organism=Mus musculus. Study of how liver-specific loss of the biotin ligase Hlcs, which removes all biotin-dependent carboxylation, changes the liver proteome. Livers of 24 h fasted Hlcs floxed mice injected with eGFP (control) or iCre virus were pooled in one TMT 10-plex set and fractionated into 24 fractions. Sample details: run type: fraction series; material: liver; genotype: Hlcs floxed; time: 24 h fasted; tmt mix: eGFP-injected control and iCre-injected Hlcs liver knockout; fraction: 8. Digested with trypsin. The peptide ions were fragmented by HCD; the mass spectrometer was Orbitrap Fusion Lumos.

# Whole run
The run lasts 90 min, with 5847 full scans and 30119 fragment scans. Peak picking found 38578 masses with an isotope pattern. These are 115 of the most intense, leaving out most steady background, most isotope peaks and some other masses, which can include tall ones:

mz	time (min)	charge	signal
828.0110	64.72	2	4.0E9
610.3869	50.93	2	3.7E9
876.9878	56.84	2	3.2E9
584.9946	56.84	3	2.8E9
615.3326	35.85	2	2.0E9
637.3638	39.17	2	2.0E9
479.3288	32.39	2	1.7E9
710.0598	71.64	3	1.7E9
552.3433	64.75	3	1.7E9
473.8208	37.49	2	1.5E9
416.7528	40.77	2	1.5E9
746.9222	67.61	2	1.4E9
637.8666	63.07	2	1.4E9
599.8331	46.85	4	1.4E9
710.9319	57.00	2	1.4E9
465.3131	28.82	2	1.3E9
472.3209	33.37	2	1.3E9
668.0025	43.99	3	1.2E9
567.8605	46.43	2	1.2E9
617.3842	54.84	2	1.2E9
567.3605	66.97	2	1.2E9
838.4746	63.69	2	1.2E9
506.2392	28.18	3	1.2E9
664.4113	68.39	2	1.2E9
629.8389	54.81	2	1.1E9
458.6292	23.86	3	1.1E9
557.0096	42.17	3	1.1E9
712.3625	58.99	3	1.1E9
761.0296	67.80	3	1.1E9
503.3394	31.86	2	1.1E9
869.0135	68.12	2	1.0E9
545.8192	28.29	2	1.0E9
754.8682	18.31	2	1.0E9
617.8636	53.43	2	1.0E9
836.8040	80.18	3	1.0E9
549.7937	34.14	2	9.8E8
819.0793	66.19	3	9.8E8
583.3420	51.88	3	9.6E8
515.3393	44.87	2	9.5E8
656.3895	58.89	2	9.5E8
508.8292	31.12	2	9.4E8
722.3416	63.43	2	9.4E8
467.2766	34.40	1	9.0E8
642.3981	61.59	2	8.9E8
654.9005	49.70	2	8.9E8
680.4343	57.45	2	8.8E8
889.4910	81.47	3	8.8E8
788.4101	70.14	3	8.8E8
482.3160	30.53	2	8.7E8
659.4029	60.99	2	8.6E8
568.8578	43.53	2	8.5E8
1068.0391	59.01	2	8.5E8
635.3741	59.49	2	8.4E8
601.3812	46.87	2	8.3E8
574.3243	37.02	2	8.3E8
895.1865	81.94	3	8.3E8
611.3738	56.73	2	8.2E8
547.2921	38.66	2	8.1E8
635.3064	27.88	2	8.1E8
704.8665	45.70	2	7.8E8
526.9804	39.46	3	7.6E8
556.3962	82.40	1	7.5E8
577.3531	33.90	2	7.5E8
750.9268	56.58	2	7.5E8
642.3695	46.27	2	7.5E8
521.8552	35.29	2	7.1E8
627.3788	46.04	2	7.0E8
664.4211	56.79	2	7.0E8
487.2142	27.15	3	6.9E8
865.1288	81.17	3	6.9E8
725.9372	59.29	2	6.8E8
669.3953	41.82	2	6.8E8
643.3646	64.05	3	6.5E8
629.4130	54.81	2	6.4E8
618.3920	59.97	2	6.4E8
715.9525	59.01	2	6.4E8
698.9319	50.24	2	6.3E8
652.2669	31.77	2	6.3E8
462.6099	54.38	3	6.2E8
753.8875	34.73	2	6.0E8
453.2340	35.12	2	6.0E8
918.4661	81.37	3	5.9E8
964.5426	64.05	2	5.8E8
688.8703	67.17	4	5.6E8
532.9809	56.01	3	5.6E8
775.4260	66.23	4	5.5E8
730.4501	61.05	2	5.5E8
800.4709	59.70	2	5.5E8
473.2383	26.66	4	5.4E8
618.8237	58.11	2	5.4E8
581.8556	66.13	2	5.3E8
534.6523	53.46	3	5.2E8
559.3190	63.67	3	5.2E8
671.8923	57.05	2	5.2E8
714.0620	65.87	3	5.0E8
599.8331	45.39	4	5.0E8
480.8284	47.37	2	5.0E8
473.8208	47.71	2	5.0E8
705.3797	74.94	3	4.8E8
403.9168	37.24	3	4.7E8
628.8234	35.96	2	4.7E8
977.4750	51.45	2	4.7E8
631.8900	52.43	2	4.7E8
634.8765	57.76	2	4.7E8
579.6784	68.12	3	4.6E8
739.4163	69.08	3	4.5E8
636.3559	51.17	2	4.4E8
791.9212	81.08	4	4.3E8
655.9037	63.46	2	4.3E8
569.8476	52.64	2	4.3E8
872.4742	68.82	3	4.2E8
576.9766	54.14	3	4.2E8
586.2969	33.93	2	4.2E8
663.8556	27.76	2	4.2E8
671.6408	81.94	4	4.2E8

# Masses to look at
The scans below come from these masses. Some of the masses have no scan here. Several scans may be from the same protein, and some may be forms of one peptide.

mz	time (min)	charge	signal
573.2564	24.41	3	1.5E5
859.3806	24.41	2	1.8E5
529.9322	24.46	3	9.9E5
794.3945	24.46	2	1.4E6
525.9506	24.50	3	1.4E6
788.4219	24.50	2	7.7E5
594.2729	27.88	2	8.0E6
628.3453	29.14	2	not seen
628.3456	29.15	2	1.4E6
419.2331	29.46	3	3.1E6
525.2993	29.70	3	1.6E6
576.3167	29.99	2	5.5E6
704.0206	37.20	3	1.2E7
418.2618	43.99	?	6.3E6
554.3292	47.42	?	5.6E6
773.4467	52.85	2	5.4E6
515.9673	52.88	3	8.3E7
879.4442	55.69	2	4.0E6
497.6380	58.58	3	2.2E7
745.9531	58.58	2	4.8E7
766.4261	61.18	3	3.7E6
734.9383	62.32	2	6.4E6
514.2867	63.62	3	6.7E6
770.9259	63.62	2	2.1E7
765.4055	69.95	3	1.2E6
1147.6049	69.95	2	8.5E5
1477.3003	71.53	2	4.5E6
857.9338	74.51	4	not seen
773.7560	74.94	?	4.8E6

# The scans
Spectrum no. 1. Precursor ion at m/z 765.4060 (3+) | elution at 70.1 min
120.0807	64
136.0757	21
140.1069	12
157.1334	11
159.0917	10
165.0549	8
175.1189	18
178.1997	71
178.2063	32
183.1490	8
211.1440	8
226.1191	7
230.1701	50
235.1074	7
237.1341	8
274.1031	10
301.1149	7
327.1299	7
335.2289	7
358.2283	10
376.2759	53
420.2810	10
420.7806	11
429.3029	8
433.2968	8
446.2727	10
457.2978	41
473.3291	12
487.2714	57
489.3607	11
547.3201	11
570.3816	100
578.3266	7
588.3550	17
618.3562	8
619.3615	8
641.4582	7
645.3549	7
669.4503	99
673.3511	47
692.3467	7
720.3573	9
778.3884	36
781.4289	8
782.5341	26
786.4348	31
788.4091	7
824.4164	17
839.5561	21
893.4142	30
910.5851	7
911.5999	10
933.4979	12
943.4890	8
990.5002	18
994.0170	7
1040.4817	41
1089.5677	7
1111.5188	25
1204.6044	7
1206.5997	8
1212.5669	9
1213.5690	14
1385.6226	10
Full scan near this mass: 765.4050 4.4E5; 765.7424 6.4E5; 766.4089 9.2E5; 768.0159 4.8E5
Match: [+229.1629]-GAVIVLGAGDTAFDC[+57.0215]ATSALR [99%]
Annotated peaks: y1 +R at 175.1189; y4 +SAL at 446.2727; y5 +T at 547.3201; y6 +A at 618.3562; y7 +C[+57.0215] at 778.3884; y8 +D at 893.4142; y9 +F at 1040.4817; y10 +A at 1111.5188; y11 +T at 1212.5669; b2 +[+229.1629]-GA at 358.2283; b3 +V at 457.2978; b4 +I at 570.3816; b5 +V at 669.4503; b6 +L at 782.5341; b7 +G at 839.5561; b8 +A at 910.5851; a3 at 429.3029; a5 at 641.4582; internal GDT at 274.1031; internal GAGD at 301.1149; Imm-F at 120.0807; cleaved tag at 230.1701

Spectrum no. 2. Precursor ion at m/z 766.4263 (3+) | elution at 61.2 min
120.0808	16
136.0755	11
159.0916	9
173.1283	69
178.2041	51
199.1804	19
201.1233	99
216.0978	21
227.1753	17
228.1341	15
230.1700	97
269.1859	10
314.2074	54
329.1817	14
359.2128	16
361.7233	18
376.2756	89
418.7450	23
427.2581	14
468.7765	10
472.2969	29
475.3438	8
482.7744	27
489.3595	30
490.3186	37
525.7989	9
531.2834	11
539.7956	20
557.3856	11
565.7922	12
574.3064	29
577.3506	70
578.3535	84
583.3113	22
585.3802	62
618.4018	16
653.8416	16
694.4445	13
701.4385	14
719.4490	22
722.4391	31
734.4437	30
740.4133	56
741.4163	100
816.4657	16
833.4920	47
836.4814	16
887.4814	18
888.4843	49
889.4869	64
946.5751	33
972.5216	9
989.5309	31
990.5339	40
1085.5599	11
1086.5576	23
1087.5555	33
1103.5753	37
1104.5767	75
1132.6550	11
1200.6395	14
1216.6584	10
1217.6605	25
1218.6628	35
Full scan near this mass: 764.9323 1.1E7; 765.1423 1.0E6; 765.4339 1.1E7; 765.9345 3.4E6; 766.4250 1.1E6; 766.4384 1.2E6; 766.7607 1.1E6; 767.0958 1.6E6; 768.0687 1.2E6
Match: [+229.1629]-ELLHNQNSWLNTELK[+229.1629] [99%]
Annotated peaks: y1 +K[+229.1629] at 376.2756; y2 +L at 489.3595; y3 +E at 618.4018; y4 +T at 719.4490; y5 +N at 833.4920; y6 +L at 946.5751; y7 +W at 1132.6550; b1 +[+229.1629]-E at 359.2128; b2 +L at 472.2969; b3 +L at 585.3802; b4 +H at 722.4391; b4^2 at 361.7233; b5 +N at 836.4814; b5^2 at 418.7450; b6^2 +Q at 482.7744; b7^2 +N at 539.7956; b8^2 +S at 583.3113; y4-18 at 701.4385; y5-17 at 816.4657; b7-17^2 at 531.2834; b8-18^2 at 574.3064; a3 at 557.3856; a4 at 694.4445; internal LNT at 329.1817; Imm-W at 159.0916; cleaved tag at 230.1700

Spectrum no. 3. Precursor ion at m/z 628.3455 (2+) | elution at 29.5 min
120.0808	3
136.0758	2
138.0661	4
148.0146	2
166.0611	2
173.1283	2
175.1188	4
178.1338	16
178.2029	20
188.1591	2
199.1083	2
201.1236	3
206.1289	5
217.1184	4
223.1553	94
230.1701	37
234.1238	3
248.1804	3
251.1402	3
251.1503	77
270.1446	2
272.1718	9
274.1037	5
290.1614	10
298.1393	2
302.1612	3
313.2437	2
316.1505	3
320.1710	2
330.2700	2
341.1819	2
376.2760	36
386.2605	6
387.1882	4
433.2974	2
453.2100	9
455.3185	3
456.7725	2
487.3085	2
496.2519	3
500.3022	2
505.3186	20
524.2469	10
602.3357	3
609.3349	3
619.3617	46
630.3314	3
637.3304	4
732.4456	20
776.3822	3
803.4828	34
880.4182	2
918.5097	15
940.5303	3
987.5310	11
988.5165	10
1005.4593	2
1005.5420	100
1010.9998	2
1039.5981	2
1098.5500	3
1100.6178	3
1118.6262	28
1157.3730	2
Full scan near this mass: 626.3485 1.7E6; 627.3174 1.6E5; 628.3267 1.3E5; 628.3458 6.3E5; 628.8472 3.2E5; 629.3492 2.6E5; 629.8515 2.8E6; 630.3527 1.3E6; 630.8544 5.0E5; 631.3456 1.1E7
Match: HLSDAINEK[+229.1629] [99%]
Annotated peaks: y1 +K[+229.1629] at 376.2760; y2 +E at 505.3186; y3 +N at 619.3617; y4 +I at 732.4456; y5 +A at 803.4828; y6 +D at 918.5097; y7 +S at 1005.5420; y8 +L at 1118.6262; b2 +HL at 251.1503; b4 +SD at 453.2100; b5 +A at 524.2469; b6 +I at 637.3304; b8 +NE at 880.4182; y2-18 at 487.3085; y3-17 at 602.3357; y7-18 at 987.5310; y7-17 at 988.5165; y8-18 at 1100.6178; b3-18 at 320.1710; a2 at 223.1553; a5 at 496.2519; a6 at 609.3349; internal LS-28 at 173.1283; internal LS at 201.1236; internal SDA at 274.1037; internal LSD-18 at 298.1393; internal LSD at 316.1505; internal LSDA at 387.1882; cleaved tag at 230.1701

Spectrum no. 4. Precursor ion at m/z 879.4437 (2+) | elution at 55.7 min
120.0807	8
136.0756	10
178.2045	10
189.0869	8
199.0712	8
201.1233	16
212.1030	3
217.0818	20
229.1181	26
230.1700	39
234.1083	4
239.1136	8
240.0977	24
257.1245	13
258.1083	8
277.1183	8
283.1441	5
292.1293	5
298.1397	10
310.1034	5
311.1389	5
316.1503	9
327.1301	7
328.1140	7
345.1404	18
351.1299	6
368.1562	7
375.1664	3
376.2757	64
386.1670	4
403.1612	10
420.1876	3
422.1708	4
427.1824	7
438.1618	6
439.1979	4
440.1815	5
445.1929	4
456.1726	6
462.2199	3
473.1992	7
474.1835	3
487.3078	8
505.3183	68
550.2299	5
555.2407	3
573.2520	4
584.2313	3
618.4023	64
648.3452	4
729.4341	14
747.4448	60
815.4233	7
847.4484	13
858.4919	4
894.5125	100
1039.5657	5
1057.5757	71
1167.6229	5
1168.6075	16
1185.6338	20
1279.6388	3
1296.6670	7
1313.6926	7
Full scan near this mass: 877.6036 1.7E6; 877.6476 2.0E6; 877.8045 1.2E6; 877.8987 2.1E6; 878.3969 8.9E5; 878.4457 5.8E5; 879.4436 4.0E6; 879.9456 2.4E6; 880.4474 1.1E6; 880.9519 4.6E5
Match: VESEQQYFEIEK[+229.1629] [99%]
Annotated peaks: y1 +K[+229.1629] at 376.2757; y2 +E at 505.3183; y3 +I at 618.4023; y4 +E at 747.4448; y5 +F at 894.5125; y6 +Y at 1057.5757; y7 +Q at 1185.6338; y8 +Q at 1313.6926; b2 +VE at 229.1181; b3 +S at 316.1503; b4 +E at 445.1929; b5 +Q at 573.2520; y2-18 at 487.3078; y4-18 at 729.4341; y6-18 at 1039.5657; y7-18 at 1167.6229; y7-17 at 1168.6075; y8-17 at 1296.6670; y8-18^2 at 648.3452; b3-18 at 298.1397; b4-18 at 427.1824; b5-18 at 555.2407; a2 at 201.1233; internal ES-28 at 189.0869; internal ES-18 at 199.0712; internal ES at 217.0818; internal EQ-18 at 240.0977; internal QQ at 257.1245; internal EQ at 258.1083; internal FE at 277.1183; internal YF-28 at 283.1441; internal QY at 292.1293; internal YF at 311.1389; internal SEQ-18 at 327.1301; internal SEQ at 345.1404; internal EQQ-18 at 368.1562; internal EQQ at 386.1670; internal QQY at 420.1876; internal YFE-18 at 422.1708; internal QYF at 439.1979; internal YFE at 440.1815; internal SEQQ at 473.1992; internal ESEQ at 474.1835; Imm-F at 120.0807; Imm-Y at 136.0756; cleaved tag at 230.1700

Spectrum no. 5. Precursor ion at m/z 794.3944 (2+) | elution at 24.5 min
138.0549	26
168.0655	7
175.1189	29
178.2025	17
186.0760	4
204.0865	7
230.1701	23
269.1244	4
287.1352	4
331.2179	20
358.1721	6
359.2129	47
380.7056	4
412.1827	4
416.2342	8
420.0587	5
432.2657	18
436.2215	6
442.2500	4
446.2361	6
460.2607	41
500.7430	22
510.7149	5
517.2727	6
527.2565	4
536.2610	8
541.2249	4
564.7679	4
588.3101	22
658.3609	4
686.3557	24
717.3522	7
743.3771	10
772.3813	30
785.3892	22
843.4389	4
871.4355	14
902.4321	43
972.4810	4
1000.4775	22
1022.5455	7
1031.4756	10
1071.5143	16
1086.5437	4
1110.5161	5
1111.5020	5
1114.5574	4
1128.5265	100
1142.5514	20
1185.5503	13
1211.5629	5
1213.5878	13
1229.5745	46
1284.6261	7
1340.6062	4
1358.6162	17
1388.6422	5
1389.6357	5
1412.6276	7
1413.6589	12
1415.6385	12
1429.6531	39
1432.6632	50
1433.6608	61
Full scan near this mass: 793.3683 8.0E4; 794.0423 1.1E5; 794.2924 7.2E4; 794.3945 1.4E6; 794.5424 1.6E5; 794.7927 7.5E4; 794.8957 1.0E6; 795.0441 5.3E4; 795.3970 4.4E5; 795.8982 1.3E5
Match: [+229.1629]-ETPEGQEAAAAER [99%]
Annotated peaks: y1 +R at 175.1189; y4 +AAE at 446.2361; y5 +A at 517.2727; y6 +A at 588.3101; y7 +E at 717.3522; y9 +GQ at 902.4321; y10 +E at 1031.4756; y11 +P at 1128.5265; y11^2 at 564.7679; y12 +T at 1229.5745; b1 +[+229.1629]-E at 359.2129; b2 +T at 460.2607; b4 +PE at 686.3557; b5 +G at 743.3771; b6 +Q at 871.4355; b7 +E at 1000.4775; b8 +A at 1071.5143; b9 +A at 1142.5514; b10 +A at 1213.5878; b11 +A at 1284.6261; b12 +E at 1413.6589; y2-17 at 287.1352; y3-17 at 358.1721; y11-18 at 1110.5161; y11-17 at 1111.5020; y12-18 at 1211.5629; b2-18 at 442.2500; a1 at 331.2179; a2 at 432.2657; a4 at 658.3609; a6 at 843.4389; a7 at 972.4810; a9 at 1114.5574; prec-18^2 at 785.3892; internal PEGQ at 412.1827; internal PEGQE at 541.2249; cleaved tag at 230.1701

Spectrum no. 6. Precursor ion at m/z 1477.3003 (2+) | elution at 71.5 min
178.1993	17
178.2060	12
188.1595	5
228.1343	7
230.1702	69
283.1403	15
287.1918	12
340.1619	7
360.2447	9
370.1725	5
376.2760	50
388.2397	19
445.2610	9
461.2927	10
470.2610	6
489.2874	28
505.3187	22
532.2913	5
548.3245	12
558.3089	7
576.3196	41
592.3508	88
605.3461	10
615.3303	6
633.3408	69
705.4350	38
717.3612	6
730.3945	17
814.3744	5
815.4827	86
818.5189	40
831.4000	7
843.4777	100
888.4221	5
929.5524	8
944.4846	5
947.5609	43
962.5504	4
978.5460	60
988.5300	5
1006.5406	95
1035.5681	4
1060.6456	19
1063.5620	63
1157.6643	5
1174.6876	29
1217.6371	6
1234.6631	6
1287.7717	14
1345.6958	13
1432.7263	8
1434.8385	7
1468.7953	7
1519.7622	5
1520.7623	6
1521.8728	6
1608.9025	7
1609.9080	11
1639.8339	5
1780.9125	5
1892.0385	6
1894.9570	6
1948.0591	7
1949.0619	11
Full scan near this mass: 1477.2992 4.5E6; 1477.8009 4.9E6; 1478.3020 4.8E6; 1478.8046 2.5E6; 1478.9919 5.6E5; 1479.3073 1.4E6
Match: [+229.1629]-GTTSGPLYGPGQSSFLNIELISEK[+229.1629] [99%]
Annotated peaks: y1 +K[+229.1629] at 376.2760; y2 +E at 505.3187; y3 +S at 592.3508; y4 +I at 705.4350; y5 +L at 818.5189; y6 +E at 947.5609; y7 +I at 1060.6456; y8 +N at 1174.6876; y9 +L at 1287.7717; y10 +F at 1434.8385; y11 +S at 1521.8728; y12 +S at 1608.9025; y16 at 1948.0591; b1 +[+229.1629]-G at 287.1918; b2 +T at 388.2397; b3 +T at 489.2874; b4 +S at 576.3196; b5 +G at 633.3408; b6 +P at 730.3945; b7 +L at 843.4777; b8 +Y at 1006.5406; b9 +G at 1063.5620; b11 +PG at 1217.6371; b12 +Q at 1345.6958; b13 +S at 1432.7263; b14 +S at 1519.7622; y6-18 at 929.5524; y8-17 at 1157.6643; b4-18 at 558.3089; b5-18 at 615.3303; b8-18 at 988.5300; a2 at 360.2447; a3 at 461.2927; a4 at 548.3245; a5 at 605.3461; a7 at 815.4827; a8 at 978.5460; a9 at 1035.5681; prec-17^2 at 1468.7953; internal LN at 228.1343; internal PGQ at 283.1403; internal GPGQ at 340.1619; internal PGQS at 370.1725; internal LNIE at 470.2610; cleaved tag at 230.1702; b14+i at 1520.7623; y12+i at 1609.9080; y16+i at 1949.0619

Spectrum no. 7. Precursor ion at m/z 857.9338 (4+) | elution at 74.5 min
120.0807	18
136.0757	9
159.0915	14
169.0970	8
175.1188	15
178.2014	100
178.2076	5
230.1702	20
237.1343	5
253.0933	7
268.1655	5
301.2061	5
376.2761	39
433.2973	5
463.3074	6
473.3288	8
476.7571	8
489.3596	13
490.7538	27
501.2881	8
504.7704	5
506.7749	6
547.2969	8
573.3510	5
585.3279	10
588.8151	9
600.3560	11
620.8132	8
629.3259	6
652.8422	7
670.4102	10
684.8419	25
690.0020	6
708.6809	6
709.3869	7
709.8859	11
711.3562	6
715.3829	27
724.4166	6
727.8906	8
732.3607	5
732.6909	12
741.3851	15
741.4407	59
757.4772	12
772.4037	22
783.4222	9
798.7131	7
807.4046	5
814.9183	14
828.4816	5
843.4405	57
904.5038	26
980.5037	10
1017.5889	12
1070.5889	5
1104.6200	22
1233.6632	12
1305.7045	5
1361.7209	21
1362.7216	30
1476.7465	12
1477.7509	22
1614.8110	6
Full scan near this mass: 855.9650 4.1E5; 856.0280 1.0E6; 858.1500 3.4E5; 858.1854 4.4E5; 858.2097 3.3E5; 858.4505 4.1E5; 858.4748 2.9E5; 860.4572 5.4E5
Match: [+229.1629]-AEAVDGAHLM[+15.9949]QIFWHDGAESLYPAVWLR via the M+1 peak [99%]
Annotated peaks: y1 +R at 175.1188; y4 +VWL at 573.3510; y6 +PA at 741.4407; y7 +Y at 904.5038; y8 +L at 1017.5889; y9 +S at 1104.6200; y10 +E at 1233.6632; y12 +GA at 1361.7209; y13 +D at 1476.7465; y14^2 +H at 807.4046; b1 +[+229.1629]-A at 301.2061; b3 +EA at 501.2881; b4 +V at 600.3560; b5 +D at 715.3829; b6 +G at 772.4037; b7 +A at 843.4405; b8 +H at 980.5037; b8^2 at 490.7538; b9^2 +L at 547.2969; b10^2 +M[+15.9949] at 620.8132; b11^2 +Q at 684.8419; b12^2 +I at 741.3851; b13^2 +F at 814.9183; b17^3 at 708.6809; b18^3 +A at 732.3607; y6-17 at 724.4166; internal PA at 169.0970; internal HD at 253.0933; internal PAV at 268.1655; Imm-F at 120.0807; Imm-Y at 136.0757; Imm-W at 159.0915; cleaved tag at 230.1702; b18^3+i at 732.6909; y12+i at 1362.7216; y13+i at 1477.7509

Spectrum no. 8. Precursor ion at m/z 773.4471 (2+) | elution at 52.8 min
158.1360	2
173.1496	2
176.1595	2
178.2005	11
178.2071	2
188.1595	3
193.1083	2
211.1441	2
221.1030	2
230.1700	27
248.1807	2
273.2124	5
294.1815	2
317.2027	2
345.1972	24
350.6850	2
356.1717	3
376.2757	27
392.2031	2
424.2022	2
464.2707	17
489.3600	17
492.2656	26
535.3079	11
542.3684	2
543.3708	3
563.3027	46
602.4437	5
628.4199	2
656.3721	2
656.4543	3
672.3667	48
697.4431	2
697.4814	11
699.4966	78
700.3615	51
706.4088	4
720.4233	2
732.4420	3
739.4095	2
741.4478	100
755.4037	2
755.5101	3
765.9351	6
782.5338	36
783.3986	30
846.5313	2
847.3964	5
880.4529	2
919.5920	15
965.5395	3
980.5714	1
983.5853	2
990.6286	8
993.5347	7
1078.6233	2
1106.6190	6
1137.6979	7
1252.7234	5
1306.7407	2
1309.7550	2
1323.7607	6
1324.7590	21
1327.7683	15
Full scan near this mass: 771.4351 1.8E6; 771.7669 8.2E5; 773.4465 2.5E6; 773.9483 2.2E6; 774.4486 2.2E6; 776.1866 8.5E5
Match: [+229.1629]-DFAHM[+15.9949]PLLK[+229.1629] [99%]
Annotated peaks: y1 +K[+229.1629] at 376.2757; y2 +L at 489.3600; y3 +L at 602.4437; y4 +P at 699.4966; y5 +M[+15.9949] at 846.5313; y6 +H at 983.5853; b1 +[+229.1629]-D at 345.1972; b2 +F at 492.2656; b3 +A at 563.3027; b4 +H at 700.3615; b4^2 at 350.6850; b5 +M[+15.9949] at 847.3964; b5^2 at 424.2022; y5-64 at 782.5338; y6-64 at 919.5920; y7-64 at 990.6286; y8-64 at 1137.6979; b5-64 at 783.3986; b6-64 at 880.4529; b7-64 at 993.5347; b8-64 at 1106.6190; a1 at 317.2027; a2 at 464.2707; a3 at 535.3079; a4 at 672.3667; prec-64^2 at 741.4478; internal PL at 211.1441; internal FAH at 356.1717; cleaved tag at 230.1700

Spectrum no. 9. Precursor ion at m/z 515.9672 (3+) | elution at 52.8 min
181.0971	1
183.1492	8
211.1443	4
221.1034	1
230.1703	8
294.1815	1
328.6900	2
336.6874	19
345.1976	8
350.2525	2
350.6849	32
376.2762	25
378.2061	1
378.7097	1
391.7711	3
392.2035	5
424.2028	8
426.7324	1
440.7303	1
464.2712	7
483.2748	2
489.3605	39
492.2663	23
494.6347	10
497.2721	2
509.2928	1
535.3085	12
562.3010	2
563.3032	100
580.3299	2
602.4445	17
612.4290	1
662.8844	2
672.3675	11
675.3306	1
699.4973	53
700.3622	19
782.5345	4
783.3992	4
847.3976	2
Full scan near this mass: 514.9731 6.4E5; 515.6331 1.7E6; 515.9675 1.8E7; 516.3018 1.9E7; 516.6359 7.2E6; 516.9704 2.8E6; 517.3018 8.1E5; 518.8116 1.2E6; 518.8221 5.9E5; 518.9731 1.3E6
The same neutral mass as scan 8, at another charge and at about the same time. The peaks in common include scan 8's b4, b4^2, b5, b5^2, y1, y2, y3 and y4.
Match: [+229.1629]-DFAHM[+15.9949]PLLK[+229.1629] [99%]
Annotated peaks: y1 +K[+229.1629] at 376.2762; y2 +L at 489.3605; y3 +L at 602.4445; y4 +P at 699.4973; y4^2 at 350.2525; b1 +[+229.1629]-D at 345.1976; b2 +F at 492.2663; b3 +A at 563.3032; b4 +H at 700.3622; b4^2 at 350.6849; b5 +M[+15.9949] at 847.3976; b5^2 at 424.2028; y5-64 at 782.5345; b5-64 at 783.3992; a2 at 464.2712; a3 at 535.3085; a4 at 672.3675; prec-64^3 at 494.6347; internal PL-28 at 183.1492; internal PL at 211.1443; cleaved tag at 230.1703

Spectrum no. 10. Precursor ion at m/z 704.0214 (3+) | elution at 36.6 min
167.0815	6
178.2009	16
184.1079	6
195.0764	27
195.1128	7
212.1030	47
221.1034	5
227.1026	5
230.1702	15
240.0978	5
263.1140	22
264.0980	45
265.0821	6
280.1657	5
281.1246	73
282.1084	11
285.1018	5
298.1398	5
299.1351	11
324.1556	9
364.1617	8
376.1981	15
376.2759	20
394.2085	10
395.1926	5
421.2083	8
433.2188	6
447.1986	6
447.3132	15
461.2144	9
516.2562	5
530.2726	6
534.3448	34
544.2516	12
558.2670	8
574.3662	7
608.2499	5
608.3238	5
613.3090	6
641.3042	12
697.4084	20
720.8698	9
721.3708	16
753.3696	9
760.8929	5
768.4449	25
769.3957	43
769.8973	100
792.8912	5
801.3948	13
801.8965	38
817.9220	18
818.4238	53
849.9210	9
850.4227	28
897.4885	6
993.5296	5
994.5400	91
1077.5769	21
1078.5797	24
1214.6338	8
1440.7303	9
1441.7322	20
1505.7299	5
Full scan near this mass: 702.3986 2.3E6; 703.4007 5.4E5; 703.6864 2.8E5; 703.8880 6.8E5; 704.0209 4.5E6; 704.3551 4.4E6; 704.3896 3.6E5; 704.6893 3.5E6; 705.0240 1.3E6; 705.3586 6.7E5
Match: NPSLPPPEHM[+15.9949]PEAYSAK[+229.1629] [85%]
Annotated peaks: y1 +K[+229.1629] at 376.2759; y2 +A at 447.3132; y3 +S at 534.3448; y4 +Y at 697.4084; y5 +A at 768.4449; y6 +E at 897.4885; y7 +P at 994.5400; y12^2 at 801.3948; y13^2 +P at 849.9210; b2 +NP at 212.1030; b3 +S at 299.1351; y8-64 at 1077.5769; y9-64 at 1214.6338; y11-64 at 1440.7303; y12-64^2 at 769.3957; y13-64^2 at 817.9220; b2-17 at 195.0764; b3-18 at 281.1246; b3-17 at 282.1084; b4-18 at 394.2085; b4-17 at 395.1926; a2 at 184.1079; internal PEA at 298.1398; internal PPE at 324.1556; internal PEH at 364.1617; internal PPPE at 421.2083; internal PPEH at 461.2144; internal PPPEH at 558.2670; internal PPEHM[+15.9949] at 608.2499; cleaved tag at 230.1702; y8-64+i at 1078.5797

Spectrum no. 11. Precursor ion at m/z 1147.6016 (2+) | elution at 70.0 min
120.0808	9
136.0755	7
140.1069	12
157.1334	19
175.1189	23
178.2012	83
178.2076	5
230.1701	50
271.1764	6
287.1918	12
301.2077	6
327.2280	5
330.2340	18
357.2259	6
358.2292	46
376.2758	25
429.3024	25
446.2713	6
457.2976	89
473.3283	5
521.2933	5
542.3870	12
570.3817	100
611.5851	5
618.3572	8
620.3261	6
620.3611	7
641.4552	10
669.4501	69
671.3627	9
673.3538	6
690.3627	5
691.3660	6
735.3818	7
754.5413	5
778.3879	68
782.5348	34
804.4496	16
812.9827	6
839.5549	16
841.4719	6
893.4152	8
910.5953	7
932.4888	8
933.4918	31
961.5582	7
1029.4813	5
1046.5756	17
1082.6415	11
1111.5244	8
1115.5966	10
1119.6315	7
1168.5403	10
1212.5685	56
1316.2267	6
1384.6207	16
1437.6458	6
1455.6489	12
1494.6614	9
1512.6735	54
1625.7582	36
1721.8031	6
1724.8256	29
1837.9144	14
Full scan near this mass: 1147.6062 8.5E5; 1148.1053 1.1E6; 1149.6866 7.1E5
Same neutral mass as scan 1, at another charge and at about the same time. The peaks in common include scan 1's b8, y1, y4, y6, y7, y8, y10 and y11.
Match: [+229.1629]-GAVIVLGAGDTAFDC[+57.0215]ATSALR [99%]
Annotated peaks: y1 +R at 175.1189; y4 +SAL at 446.2713; y6 +AT at 618.3572; y7 +C[+57.0215] at 778.3879; y8 +D at 893.4152; y10 +AF at 1111.5244; y11 +T at 1212.5685; y13 +GD at 1384.6207; y14 +A at 1455.6489; y15 +G at 1512.6735; y16 +L at 1625.7582; y17 +V at 1724.8256; y18 +I at 1837.9144; b1 +[+229.1629]-G at 287.1918; b2 +A at 358.2292; b3 +V at 457.2976; b4 +I at 570.3817; b5 +V at 669.4501; b6 +L at 782.5348; b7 +G at 839.5549; b8 +A at 910.5953; b10 +GD at 1082.6415; y2-17 at 271.1764; y14-18 at 1437.6458; y15-18 at 1494.6614; a2 at 330.2340; a3 at 429.3024; a4 at 542.3870; a5 at 641.4552; a6 at 754.5413; Imm-F at 120.0808; cleaved tag at 230.1701

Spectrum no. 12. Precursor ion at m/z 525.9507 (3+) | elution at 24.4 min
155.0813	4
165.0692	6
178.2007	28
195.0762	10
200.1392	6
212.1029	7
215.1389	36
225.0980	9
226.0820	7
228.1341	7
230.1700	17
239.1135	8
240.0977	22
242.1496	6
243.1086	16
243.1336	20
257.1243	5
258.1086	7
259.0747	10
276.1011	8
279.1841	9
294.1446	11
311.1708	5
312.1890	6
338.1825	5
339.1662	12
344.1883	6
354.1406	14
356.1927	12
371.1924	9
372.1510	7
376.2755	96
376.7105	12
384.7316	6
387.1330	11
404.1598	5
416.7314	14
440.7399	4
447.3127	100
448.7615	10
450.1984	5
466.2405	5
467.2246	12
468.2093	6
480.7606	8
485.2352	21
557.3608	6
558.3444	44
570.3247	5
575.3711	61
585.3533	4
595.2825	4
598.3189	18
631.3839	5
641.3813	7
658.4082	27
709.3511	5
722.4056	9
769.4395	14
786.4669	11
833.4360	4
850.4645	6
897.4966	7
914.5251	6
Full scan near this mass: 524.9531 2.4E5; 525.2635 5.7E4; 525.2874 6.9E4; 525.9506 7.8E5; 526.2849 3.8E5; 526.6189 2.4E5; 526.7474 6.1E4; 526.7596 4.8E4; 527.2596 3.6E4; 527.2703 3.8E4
Match: LEQNLQQM[+15.9949]QAK[+229.1629] [99%]
Annotated peaks: y1 +K[+229.1629] at 376.2755; y2 +A at 447.3127; y3 +Q at 575.3711; y4 +M[+15.9949] at 722.4056; y5 +Q at 850.4645; b2 +LE at 243.1336; b3 +Q at 371.1924; b4 +N at 485.2352; b5 +L at 598.3189; y3-18 at 557.3608; y3-17 at 558.3444; y4-64 at 658.4082; y5-64 at 786.4669; y5-17 at 833.4360; y6-64 at 914.5251; b4-18 at 467.2246; b4-17 at 468.2093; b6-17 at 709.3511; a2 at 215.1389; a5 at 570.3247; internal NL-28 at 200.1392; internal NL at 228.1341; internal EQ-18 at 240.0977; internal LQ at 242.1496; internal QN at 243.1086; internal QQ at 257.1243; internal EQ at 258.1086; internal QM[+15.9949] at 276.1011; internal EQN-18 at 354.1406; internal QNL at 356.1927; internal EQN at 372.1510; internal QQM[+15.9949] at 404.1598; cleaved tag at 230.1700

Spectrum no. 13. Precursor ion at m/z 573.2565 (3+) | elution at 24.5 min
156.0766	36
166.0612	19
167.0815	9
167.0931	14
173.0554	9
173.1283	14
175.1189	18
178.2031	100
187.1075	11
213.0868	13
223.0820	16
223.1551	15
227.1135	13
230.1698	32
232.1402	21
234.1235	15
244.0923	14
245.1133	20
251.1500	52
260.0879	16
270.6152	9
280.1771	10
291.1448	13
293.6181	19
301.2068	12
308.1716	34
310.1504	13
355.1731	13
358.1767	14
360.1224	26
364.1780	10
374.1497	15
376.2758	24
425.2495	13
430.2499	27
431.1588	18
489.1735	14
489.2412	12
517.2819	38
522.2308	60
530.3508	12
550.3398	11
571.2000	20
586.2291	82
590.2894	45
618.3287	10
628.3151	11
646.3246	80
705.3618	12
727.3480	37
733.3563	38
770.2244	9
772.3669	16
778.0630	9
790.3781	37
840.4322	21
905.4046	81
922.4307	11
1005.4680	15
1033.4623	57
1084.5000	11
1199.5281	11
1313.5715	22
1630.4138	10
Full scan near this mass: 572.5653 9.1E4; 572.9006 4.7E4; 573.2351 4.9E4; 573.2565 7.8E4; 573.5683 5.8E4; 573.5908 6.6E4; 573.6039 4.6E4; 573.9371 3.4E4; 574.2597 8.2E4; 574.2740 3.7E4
Match: [+229.1629]-AESESGDQVPDM[+15.9949]AH [99%]
Annotated peaks: y1 +H at 156.0766; y2 +A at 227.1135; y3 +M[+15.9949] at 374.1497; y4 +D at 489.1735; y5 +P at 586.2291; y5^2 at 293.6181; b1 +[+229.1629]-A at 301.2068; b2 +E at 430.2499; b3 +S at 517.2819; b4 +E at 646.3246; b5 +S at 733.3563; b6 +G at 790.3781; b7 +D at 905.4046; b8 +Q at 1033.4623; y3-64 at 310.1504; y5-64 at 522.2308; b4-18 at 628.3151; b6-18 at 772.3669; a4 at 618.3287; a5 at 705.3618; a8 at 1005.4680; internal SGD at 260.0879; internal PDM[+15.9949] at 360.1224; internal PDM[+15.9949]A at 431.1588; cleaved tag at 230.1698

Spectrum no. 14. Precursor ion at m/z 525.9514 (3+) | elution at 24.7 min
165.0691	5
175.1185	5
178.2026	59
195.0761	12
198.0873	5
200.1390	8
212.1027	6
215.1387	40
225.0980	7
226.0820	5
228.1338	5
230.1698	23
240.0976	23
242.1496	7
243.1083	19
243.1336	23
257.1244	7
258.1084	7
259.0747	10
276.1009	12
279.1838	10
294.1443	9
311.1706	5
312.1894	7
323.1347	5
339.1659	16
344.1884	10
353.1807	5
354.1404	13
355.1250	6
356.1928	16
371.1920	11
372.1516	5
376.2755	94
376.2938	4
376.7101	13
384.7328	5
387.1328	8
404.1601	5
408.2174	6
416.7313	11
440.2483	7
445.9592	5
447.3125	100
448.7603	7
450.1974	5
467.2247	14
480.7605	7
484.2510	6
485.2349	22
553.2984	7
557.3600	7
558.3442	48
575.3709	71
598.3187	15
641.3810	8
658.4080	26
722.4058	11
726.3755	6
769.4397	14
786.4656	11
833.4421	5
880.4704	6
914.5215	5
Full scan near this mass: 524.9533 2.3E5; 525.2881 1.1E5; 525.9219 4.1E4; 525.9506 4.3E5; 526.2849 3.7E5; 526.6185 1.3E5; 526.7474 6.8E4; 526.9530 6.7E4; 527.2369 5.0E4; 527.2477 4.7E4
Same precursor as scan 12 and at about the same time. The peaks in common include that scan's b2, b3, b4, b5, y1, y2, y3 and y4.
Match: LEQNLQQM[+15.9949]QAK[+229.1629] [99%]
Annotated peaks: y1 +K[+229.1629] at 376.2755; y2 +A at 447.3125; y3 +Q at 575.3709; y4 +M[+15.9949] at 722.4058; b2 +LE at 243.1336; b3 +Q at 371.1920; b4 +N at 485.2349; b5 +L at 598.3187; b6 +Q at 726.3755; y3-18 at 557.3600; y3-17 at 558.3442; y4-64 at 658.4080; y5-64 at 786.4656; y5-17 at 833.4421; y6-64 at 914.5215; b3-18 at 353.1807; b4-18 at 467.2247; a2 at 215.1387; internal NL-28 at 200.1390; internal NL at 228.1338; internal EQ-18 at 240.0976; internal LQ at 242.1496; internal QN at 243.1083; internal QQ at 257.1244; internal EQ at 258.1084; internal QM[+15.9949] at 276.1009; internal EQN-18 at 354.1404; internal QNL at 356.1928; internal EQN at 372.1516; internal QQM[+15.9949] at 404.1601; internal QNLQ at 484.2510; cleaved tag at 230.1698

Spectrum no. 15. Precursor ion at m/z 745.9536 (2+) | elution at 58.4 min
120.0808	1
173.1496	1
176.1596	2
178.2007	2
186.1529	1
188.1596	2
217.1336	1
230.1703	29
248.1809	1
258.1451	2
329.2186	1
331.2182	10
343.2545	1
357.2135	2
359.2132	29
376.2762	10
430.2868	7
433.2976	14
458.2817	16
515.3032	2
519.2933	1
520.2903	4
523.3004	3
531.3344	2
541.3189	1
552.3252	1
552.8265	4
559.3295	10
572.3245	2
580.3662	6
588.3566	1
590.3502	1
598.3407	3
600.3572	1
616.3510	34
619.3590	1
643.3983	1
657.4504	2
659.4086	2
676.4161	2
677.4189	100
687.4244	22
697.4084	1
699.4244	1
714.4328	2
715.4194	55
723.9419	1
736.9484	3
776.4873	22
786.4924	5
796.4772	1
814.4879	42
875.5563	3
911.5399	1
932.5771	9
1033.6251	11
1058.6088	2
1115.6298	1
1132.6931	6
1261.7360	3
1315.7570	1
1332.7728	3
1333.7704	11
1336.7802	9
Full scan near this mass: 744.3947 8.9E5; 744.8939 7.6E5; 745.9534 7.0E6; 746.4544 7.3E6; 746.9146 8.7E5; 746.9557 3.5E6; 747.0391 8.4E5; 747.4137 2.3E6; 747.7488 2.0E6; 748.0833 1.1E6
Match: [+229.1629]-EVTGVVPFGK[+229.1629] [99%]
Annotated peaks: y1 +K[+229.1629] at 376.2762; y2 +G at 433.2976; y3 +F at 580.3662; y4 +P at 677.4189; y5 +V at 776.4873; y6 +V at 875.5563; y7 +G at 932.5771; y8 +T at 1033.6251; y9 +V at 1132.6931; b1 +[+229.1629]-E at 359.2132; b2 +V at 458.2817; b3 +T at 559.3295; b4 +G at 616.3510; b5 +V at 715.4194; b6 +V at 814.4879; b7 +P at 911.5399; b8 +F at 1058.6088; b9 +G at 1115.6298; y4-18 at 659.4086; b3-18 at 541.3189; b4-18 at 598.3407; b5-18 at 697.4084; b6-18 at 796.4772; a1 at 331.2182; a2 at 430.2868; a3 at 531.3344; a4 at 588.3566; a5 at 687.4244; a6 at 786.4924; prec-18^2 at 736.9484; internal VTG at 258.1451; internal VTGV at 357.2135; Imm-F at 120.0808; cleaved tag at 230.1703

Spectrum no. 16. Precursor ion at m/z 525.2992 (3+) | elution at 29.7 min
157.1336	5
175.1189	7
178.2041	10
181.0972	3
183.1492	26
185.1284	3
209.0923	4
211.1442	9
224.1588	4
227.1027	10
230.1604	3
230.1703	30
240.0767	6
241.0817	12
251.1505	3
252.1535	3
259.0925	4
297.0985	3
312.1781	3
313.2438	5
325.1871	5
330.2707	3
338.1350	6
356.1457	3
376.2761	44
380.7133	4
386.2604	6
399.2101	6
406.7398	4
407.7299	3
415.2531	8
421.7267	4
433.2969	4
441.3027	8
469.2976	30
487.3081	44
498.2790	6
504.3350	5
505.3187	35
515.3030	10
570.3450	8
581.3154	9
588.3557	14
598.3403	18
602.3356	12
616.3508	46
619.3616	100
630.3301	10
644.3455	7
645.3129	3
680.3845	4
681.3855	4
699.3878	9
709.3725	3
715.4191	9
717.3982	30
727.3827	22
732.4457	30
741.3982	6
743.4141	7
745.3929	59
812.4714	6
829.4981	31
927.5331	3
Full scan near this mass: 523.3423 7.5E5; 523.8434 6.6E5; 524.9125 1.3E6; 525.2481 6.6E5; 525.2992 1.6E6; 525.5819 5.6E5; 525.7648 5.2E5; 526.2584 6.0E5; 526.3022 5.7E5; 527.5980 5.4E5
Match: EK[+229.1629]EEPLNEK[+229.1629] [99%]
Annotated peaks: y1 +K[+229.1629] at 376.2761; y2 +E at 505.3187; y3 +N at 619.3616; y4 +L at 732.4457; y5 +P at 829.4981; y5^2 at 415.2531; b2 +EK[+229.1629] at 487.3081; b3 +E at 616.3508; b4 +E at 745.3929; b5^2 +P at 421.7267; y3-17 at 602.3356; y4-17 at 715.4191; y5-17 at 812.4714; y5-17^2 at 406.7398; b2-18 at 469.2976; b3-18 at 598.3403; b4-18 at 727.3827; a3 at 588.3557; a4 at 717.3982; internal PL-28 at 183.1492; internal EP-18 at 209.0923; internal PL at 211.1442; internal EP at 227.1027; internal EE-18 at 241.0817; internal EE at 259.0925; internal PLN at 325.1871; internal EEP-18 at 338.1350; internal EEP at 356.1457; cleaved tag at 230.1703

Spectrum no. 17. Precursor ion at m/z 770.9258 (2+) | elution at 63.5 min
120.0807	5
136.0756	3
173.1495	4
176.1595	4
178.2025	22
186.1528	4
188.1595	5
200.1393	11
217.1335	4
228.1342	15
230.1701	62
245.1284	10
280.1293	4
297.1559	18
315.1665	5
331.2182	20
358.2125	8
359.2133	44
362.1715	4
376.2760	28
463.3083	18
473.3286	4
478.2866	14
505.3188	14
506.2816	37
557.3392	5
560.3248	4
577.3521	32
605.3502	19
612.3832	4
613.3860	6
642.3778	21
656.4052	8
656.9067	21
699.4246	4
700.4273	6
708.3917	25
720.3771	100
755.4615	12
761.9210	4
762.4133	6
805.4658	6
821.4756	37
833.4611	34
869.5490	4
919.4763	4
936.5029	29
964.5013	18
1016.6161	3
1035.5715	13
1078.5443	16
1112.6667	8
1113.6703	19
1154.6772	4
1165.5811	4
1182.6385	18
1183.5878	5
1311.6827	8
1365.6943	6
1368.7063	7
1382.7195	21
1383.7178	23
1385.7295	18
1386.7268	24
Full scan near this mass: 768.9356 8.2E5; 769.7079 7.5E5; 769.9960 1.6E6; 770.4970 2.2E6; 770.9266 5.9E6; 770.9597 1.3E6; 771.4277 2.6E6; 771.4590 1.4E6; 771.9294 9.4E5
Match: [+229.1629]-EFVDLMNSK[+229.1629] [99%]
Annotated peaks: y1 +K[+229.1629] at 376.2760; y2 +S at 463.3083; y3 +N at 577.3521; y4 +M at 708.3917; y5 +L at 821.4756; y6 +D at 936.5029; y7 +V at 1035.5715; y8 +F at 1182.6385; b1 +[+229.1629]-E at 359.2133; b2 +F at 506.2816; b3 +V at 605.3502; b4 +D at 720.3771; b5 +L at 833.4611; b6 +M at 964.5013; b7 +N at 1078.5443; b8 +S at 1165.5811; y3-17 at 560.3248; y6-17 at 919.4763; a1 at 331.2182; a2 at 478.2866; a5 at 805.4658; prec-18^2 at 761.9210; prec-17^2 at 762.4133; internal FVD at 362.1715; Imm-F at 120.0807; cleaved tag at 230.1701

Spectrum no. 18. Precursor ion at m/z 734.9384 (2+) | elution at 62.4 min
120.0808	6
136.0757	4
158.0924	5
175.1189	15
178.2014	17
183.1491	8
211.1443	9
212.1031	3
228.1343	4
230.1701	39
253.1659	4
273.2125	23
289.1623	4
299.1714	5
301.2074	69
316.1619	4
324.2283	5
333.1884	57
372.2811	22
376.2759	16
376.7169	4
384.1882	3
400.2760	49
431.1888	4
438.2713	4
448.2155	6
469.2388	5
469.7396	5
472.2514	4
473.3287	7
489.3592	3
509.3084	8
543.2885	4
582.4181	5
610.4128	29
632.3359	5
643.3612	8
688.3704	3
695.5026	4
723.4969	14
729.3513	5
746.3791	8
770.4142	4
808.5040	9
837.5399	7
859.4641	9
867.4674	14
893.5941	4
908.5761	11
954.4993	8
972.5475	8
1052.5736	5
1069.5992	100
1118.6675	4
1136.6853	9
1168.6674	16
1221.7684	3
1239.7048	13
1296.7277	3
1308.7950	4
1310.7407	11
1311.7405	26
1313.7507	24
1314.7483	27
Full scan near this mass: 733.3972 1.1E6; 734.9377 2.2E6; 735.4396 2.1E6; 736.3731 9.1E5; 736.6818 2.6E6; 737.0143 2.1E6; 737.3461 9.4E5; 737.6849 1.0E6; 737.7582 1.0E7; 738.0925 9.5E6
Match: [+229.1629]-AVPLINAIDTGR [99%]
Annotated peaks: y1 +R at 175.1189; y3 +TG at 333.1884; y4 +D at 448.2155; y6 +AI at 632.3359; y7 +N at 746.3791; y8 +I at 859.4641; y9 +L at 972.5475; y10 +P at 1069.5992; y11 +V at 1168.6674; b1 +[+229.1629]-A at 301.2074; b2 +V at 400.2760; b4 +PL at 610.4128; b5 +I at 723.4969; b6 +N at 837.5399; b7 +A at 908.5761; b9 +ID at 1136.6853; y1-17 at 158.0924; y3-17 at 316.1619; y4-17 at 431.1888; y5-18 at 543.2885; y7-17 at 729.3513; y10-17 at 1052.5736; b9-18 at 1118.6675; a1 at 273.2125; a2 at 372.2811; a4 at 582.4181; a5 at 695.5026; internal PL-28 at 183.1491; internal PL at 211.1443; internal IN at 228.1343; internal INA at 299.1714; internal PLI at 324.2283; internal PLIN at 438.2713; internal PLINA at 509.3084; cleaved tag at 230.1701

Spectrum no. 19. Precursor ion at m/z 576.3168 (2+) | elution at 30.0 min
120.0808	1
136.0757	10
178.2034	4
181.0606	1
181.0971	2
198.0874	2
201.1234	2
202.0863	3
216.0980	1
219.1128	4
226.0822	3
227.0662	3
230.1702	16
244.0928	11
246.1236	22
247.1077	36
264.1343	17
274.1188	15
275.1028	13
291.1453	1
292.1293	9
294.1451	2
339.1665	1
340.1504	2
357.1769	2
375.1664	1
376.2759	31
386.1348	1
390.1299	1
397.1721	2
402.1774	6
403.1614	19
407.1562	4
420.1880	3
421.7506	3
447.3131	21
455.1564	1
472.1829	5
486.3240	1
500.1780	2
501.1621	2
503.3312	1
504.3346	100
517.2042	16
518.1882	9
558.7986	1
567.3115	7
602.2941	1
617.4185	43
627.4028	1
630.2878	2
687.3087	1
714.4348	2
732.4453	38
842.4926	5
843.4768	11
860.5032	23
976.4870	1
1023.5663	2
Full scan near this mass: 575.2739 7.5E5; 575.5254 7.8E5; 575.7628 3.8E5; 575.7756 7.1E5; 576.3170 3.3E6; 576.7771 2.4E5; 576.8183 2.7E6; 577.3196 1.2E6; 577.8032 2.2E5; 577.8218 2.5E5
Match: QYQDLGAK[+229.1629] [99%]
Annotated peaks: y1 +K[+229.1629] at 376.2759; y2 +A at 447.3131; y3 +G at 504.3346; y4 +L at 617.4185; y5 +D at 732.4453; y6 +Q at 860.5032; y7 +Y at 1023.5663; b2 +QY at 292.1293; b3 +Q at 420.1880; y3-18 at 486.3240; y5-18 at 714.4348; y6-18 at 842.4926; y6-17 at 843.4768; y6-18^2 at 421.7506; b2-18 at 274.1188; b2-17 at 275.1028; b3-18 at 402.1774; b3-17 at 403.1614; b4-18 at 517.2042; b4-17 at 518.1882; b5-18 at 630.2878; b6-18 at 687.3087; a2 at 264.1343; prec-18^2 at 567.3115; internal QD-28 at 216.0980; internal QD at 244.0928; internal QDL at 357.1769; internal YQD at 407.1562; Imm-Y at 136.0757; cleaved tag at 230.1702

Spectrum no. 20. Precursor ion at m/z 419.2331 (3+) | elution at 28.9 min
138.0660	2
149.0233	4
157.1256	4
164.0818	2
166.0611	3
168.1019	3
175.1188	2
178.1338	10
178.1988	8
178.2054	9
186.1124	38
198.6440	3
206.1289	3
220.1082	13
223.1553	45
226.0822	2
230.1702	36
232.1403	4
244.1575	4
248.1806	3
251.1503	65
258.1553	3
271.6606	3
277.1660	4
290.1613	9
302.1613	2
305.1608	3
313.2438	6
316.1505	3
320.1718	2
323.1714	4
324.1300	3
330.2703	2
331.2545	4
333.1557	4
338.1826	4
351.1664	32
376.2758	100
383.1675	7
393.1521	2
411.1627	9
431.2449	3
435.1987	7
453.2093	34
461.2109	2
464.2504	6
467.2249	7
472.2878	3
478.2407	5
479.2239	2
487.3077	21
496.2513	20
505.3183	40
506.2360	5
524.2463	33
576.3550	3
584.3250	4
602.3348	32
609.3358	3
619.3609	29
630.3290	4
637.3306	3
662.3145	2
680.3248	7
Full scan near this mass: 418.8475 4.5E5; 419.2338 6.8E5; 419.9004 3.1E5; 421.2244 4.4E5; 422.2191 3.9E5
The same neutral mass as scan 3, in a different charge state. Recurring here: scan 3's b2, b4, b5, b6, y1, y2 and y3.
Match: HLSDAINEK[+229.1629] [99%]
Annotated peaks: y1 +K[+229.1629] at 376.2758; y2 +E at 505.3183; y3 +N at 619.3609; b2 +HL at 251.1503; b3 +S at 338.1826; b4 +D at 453.2093; b5 +A at 524.2463; b6 +I at 637.3306; y2-18 at 487.3077; y2-18^2 at 244.1575; y3-17 at 602.3348; b3-18 at 320.1718; b4-18 at 435.1987; b5-18 at 506.2360; a2 at 223.1553; a5 at 496.2513; a6 at 609.3358; internal LSD at 316.1505; cleaved tag at 230.1702

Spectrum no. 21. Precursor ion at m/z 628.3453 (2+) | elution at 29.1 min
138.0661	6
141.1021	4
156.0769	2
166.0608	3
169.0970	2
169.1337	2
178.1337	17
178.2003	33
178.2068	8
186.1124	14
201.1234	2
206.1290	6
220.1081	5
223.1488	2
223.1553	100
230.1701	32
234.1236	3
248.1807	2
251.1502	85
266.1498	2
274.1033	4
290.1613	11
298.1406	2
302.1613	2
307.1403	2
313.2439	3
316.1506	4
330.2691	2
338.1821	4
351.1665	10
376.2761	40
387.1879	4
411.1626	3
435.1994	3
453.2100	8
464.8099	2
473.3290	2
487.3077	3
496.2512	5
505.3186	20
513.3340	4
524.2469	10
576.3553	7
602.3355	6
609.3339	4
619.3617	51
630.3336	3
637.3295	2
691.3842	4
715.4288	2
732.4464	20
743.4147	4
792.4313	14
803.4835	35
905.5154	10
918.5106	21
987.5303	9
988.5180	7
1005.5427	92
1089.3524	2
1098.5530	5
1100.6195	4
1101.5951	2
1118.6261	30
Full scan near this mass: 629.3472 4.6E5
Same precursor as scan 3 and at about the same time. The peaks in common include that scan's y1, y2, y3, y4, y5, y6, y7 and y8.
Match: HLSDAINEK[+229.1629] [99%]
Annotated peaks: y1 +K[+229.1629] at 376.2761; y2 +E at 505.3186; y3 +N at 619.3617; y4 +I at 732.4464; y5 +A at 803.4835; y6 +D at 918.5106; y7 +S at 1005.5427; y8 +L at 1118.6261; b2 +HL at 251.1502; b3 +S at 338.1821; b4 +D at 453.2100; b5 +A at 524.2469; b6 +I at 637.3295; y2-18 at 487.3077; y3-17 at 602.3355; y7-18 at 987.5303; y7-17 at 988.5180; y8-18 at 1100.6195; y8-17 at 1101.5951; b4-18 at 435.1994; a2 at 223.1553; a5 at 496.2512; a6 at 609.3339; internal LS at 201.1234; internal SDA at 274.1033; internal LSD-18 at 298.1406; internal LSD at 316.1506; internal LSDA at 387.1879; cleaved tag at 230.1701

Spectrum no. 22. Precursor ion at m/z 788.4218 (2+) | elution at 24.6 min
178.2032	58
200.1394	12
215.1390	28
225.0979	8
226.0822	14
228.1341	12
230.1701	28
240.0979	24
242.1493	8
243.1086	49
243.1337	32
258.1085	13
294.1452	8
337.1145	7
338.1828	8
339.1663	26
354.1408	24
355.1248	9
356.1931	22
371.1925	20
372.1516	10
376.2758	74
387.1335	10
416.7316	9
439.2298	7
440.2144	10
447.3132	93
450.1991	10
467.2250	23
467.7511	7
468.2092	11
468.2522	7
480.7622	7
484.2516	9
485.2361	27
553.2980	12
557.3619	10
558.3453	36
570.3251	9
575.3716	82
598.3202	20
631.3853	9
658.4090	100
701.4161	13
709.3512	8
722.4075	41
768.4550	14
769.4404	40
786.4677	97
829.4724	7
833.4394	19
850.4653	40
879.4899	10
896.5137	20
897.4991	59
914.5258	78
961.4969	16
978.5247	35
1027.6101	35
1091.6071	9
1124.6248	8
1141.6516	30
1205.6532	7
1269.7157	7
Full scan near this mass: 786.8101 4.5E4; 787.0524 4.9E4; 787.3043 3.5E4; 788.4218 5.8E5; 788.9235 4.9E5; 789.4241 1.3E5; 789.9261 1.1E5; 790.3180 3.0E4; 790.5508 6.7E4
Same neutral mass as scan 12, at another charge and at about the same time. Recurring here: that scan's b3, b4, b5, y1, y2, y3, y4 and y5.
Match: LEQNLQQM[+15.9949]QAK[+229.1629] [99%]
Annotated peaks: y1 +K[+229.1629] at 376.2758; y2 +A at 447.3132; y3 +Q at 575.3716; y4 +M[+15.9949] at 722.4075; y5 +Q at 850.4653; y6 +Q at 978.5247; y7 +L at 1091.6071; y8 +N at 1205.6532; b2 +LE at 243.1337; b3 +Q at 371.1925; b4 +N at 485.2361; b5 +L at 598.3202; y3-18 at 557.3619; y3-17 at 558.3453; y4-64 at 658.4090; y5-64 at 786.4677; y5-17 at 833.4394; y6-64 at 914.5258; y6-17 at 961.4969; y7-64 at 1027.6101; y8-64 at 1141.6516; y9-64 at 1269.7157; b4-18 at 467.2250; b4-17 at 468.2092; b6-17 at 709.3512; a2 at 215.1390; a5 at 570.3251; internal EQN-18 at 354.1408; internal QNL at 356.1931; internal EQN at 372.1516; internal QNLQ at 484.2516; cleaved tag at 230.1701

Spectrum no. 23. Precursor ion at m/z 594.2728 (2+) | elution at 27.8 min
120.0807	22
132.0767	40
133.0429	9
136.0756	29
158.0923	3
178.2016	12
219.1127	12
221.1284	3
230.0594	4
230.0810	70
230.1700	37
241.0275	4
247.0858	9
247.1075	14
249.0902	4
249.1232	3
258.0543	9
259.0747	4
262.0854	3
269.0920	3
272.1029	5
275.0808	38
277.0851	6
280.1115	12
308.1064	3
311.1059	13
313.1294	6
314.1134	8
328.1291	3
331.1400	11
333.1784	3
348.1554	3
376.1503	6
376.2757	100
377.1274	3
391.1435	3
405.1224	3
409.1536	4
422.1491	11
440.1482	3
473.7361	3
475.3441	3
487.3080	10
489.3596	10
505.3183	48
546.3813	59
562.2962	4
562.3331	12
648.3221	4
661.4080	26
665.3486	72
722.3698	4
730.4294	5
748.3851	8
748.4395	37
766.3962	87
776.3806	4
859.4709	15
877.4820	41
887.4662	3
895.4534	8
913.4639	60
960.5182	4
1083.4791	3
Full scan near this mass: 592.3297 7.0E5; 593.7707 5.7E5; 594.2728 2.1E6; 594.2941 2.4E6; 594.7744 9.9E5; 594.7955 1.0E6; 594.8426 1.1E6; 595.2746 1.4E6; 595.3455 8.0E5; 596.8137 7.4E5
Match: NC[+57.0215]FTC[+57.0215]EK[+229.1629] [99%]
Annotated peaks: y1 +K[+229.1629] at 376.2757; y2 +E at 505.3183; y3 +C[+57.0215] at 665.3486; y4 +T at 766.3962; y5 +F at 913.4639; b2 +NC[+57.0215] at 275.0808; b3 +F at 422.1491; y2-18 at 487.3080; y3-17 at 648.3221; y4-18 at 748.3851; y5-18 at 895.4534; b2-17 at 258.0543; b3-17 at 405.1224; a2 at 247.0858; internal FT-28 at 221.1284; internal FT at 249.1232; internal TC[+57.0215] at 262.0854; internal C[+57.0215]F-28 at 280.1115; internal C[+57.0215]F at 308.1064; internal C[+57.0215]FT-18 at 391.1435; internal C[+57.0215]FT at 409.1536; Imm-F at 120.0807; Imm-C(cam) at 133.0429; cleaved tag at 230.1700

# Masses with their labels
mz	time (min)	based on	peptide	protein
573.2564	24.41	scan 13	[+229.1629]-AESESGDQVPDM[+15.9949]AH	Cyp27a1
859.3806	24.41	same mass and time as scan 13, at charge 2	[+229.1629]-AESESGDQVPDM[+15.9949]AH	Cyp27a1
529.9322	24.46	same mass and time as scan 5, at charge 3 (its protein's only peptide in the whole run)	[+229.1629]-ETPEGQEAAAAER	Slc7a6os (rests on one peptide)
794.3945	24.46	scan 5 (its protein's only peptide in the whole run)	[+229.1629]-ETPEGQEAAAAER	Slc7a6os (rests on one peptide)
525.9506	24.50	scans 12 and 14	LEQNLQQM[+15.9949]QAK[+229.1629]	Tpr
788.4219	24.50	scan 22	LEQNLQQM[+15.9949]QAK[+229.1629]	Tpr
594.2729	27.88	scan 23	NC[+57.0215]FTC[+57.0215]EK[+229.1629]	Dpyd
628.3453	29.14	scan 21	HLSDAINEK[+229.1629]	Afg3l2
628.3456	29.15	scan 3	HLSDAINEK[+229.1629]	Afg3l2
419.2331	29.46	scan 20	HLSDAINEK[+229.1629]	Afg3l2
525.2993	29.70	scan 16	EK[+229.1629]EEPLNEK[+229.1629]	Afg3l2
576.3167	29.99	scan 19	QYQDLGAK[+229.1629]	Afg3l2 (or a close relative)
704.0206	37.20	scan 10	NPSLPPPEHM[+15.9949]PEAYSAK[+229.1629]	Dpyd
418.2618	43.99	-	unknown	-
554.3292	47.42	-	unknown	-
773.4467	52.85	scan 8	[+229.1629]-DFAHM[+15.9949]PLLK[+229.1629]	Cyp27a1
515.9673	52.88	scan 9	[+229.1629]-DFAHM[+15.9949]PLLK[+229.1629]	Cyp27a1
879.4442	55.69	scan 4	VESEQQYFEIEK[+229.1629]	Tpr
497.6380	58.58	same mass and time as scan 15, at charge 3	[+229.1629]-EVTGVVPFGK[+229.1629]	Cyp27a1
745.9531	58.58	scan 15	[+229.1629]-EVTGVVPFGK[+229.1629]	Cyp27a1
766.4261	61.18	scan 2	[+229.1629]-ELLHNQNSWLNTELK[+229.1629]	Tpr
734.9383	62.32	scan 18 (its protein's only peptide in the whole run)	[+229.1629]-AVPLINAIDTGR	Commd10 (rests on one peptide)
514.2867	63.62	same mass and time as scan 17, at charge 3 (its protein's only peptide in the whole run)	[+229.1629]-EFVDLMNSK[+229.1629]	Bbox1 (rests on one peptide)
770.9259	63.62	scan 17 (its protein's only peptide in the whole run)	[+229.1629]-EFVDLMNSK[+229.1629]	Bbox1 (rests on one peptide)
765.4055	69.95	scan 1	[+229.1629]-GAVIVLGAGDTAFDC[+57.0215]ATSALR	Dpyd
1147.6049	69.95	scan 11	[+229.1629]-GAVIVLGAGDTAFDC[+57.0215]ATSALR	Dpyd
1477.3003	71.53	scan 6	[+229.1629]-GTTSGPLYGPGQSSFLNIELISEK[+229.1629]	Dpyd
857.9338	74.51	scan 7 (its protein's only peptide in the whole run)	[+229.1629]-AEAVDGAHLM[+15.9949]QIFWHDGAESLYPAVWLR via the M+1 peak	Bbox1 (rests on one peptide)
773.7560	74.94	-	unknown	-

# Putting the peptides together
- Scans 1, 6, 10, 11 and 23: 4 peptides of Dihydropyrimidine dehydrogenase [NADP(+)] (Dpyd, Q8CHR6). These scans cover residues 48-54, 173-189, 333-353 and 593-616 of its 1025 residues.
- Scans 2, 4, 12, 14 and 22: 3 peptides of Nucleoprotein TPR (Tpr, F6ZDS4). These scans cover residues 122-133, 262-276 and 1360-1370 of its 2431 residues.
- Scans 3, 16, 19, 20 and 21: 3 peptides of Mitochondrial inner membrane m-AAA protease component AFG3L2 (Afg3l2, Q8JZQ2). These scans cover residues 331-338, 534-542 and 791-799 of its 802 residues. 1 of the peptides could also come from a close relative.
- Scans 7 and 17: 2 peptides of Gamma-butyrobetaine dioxygenase (Bbox1, Q924Y0). These scans cover residues 8-35 and 316-324 of its 387 residues.
- Scans 8, 9, 13 and 15: 3 peptides of Sterol 26-hydroxylase, mitochondrial (Cyp27a1, Q9DBG1). These scans cover residues 196-209, 366-375 and 381-389 of its 533 residues.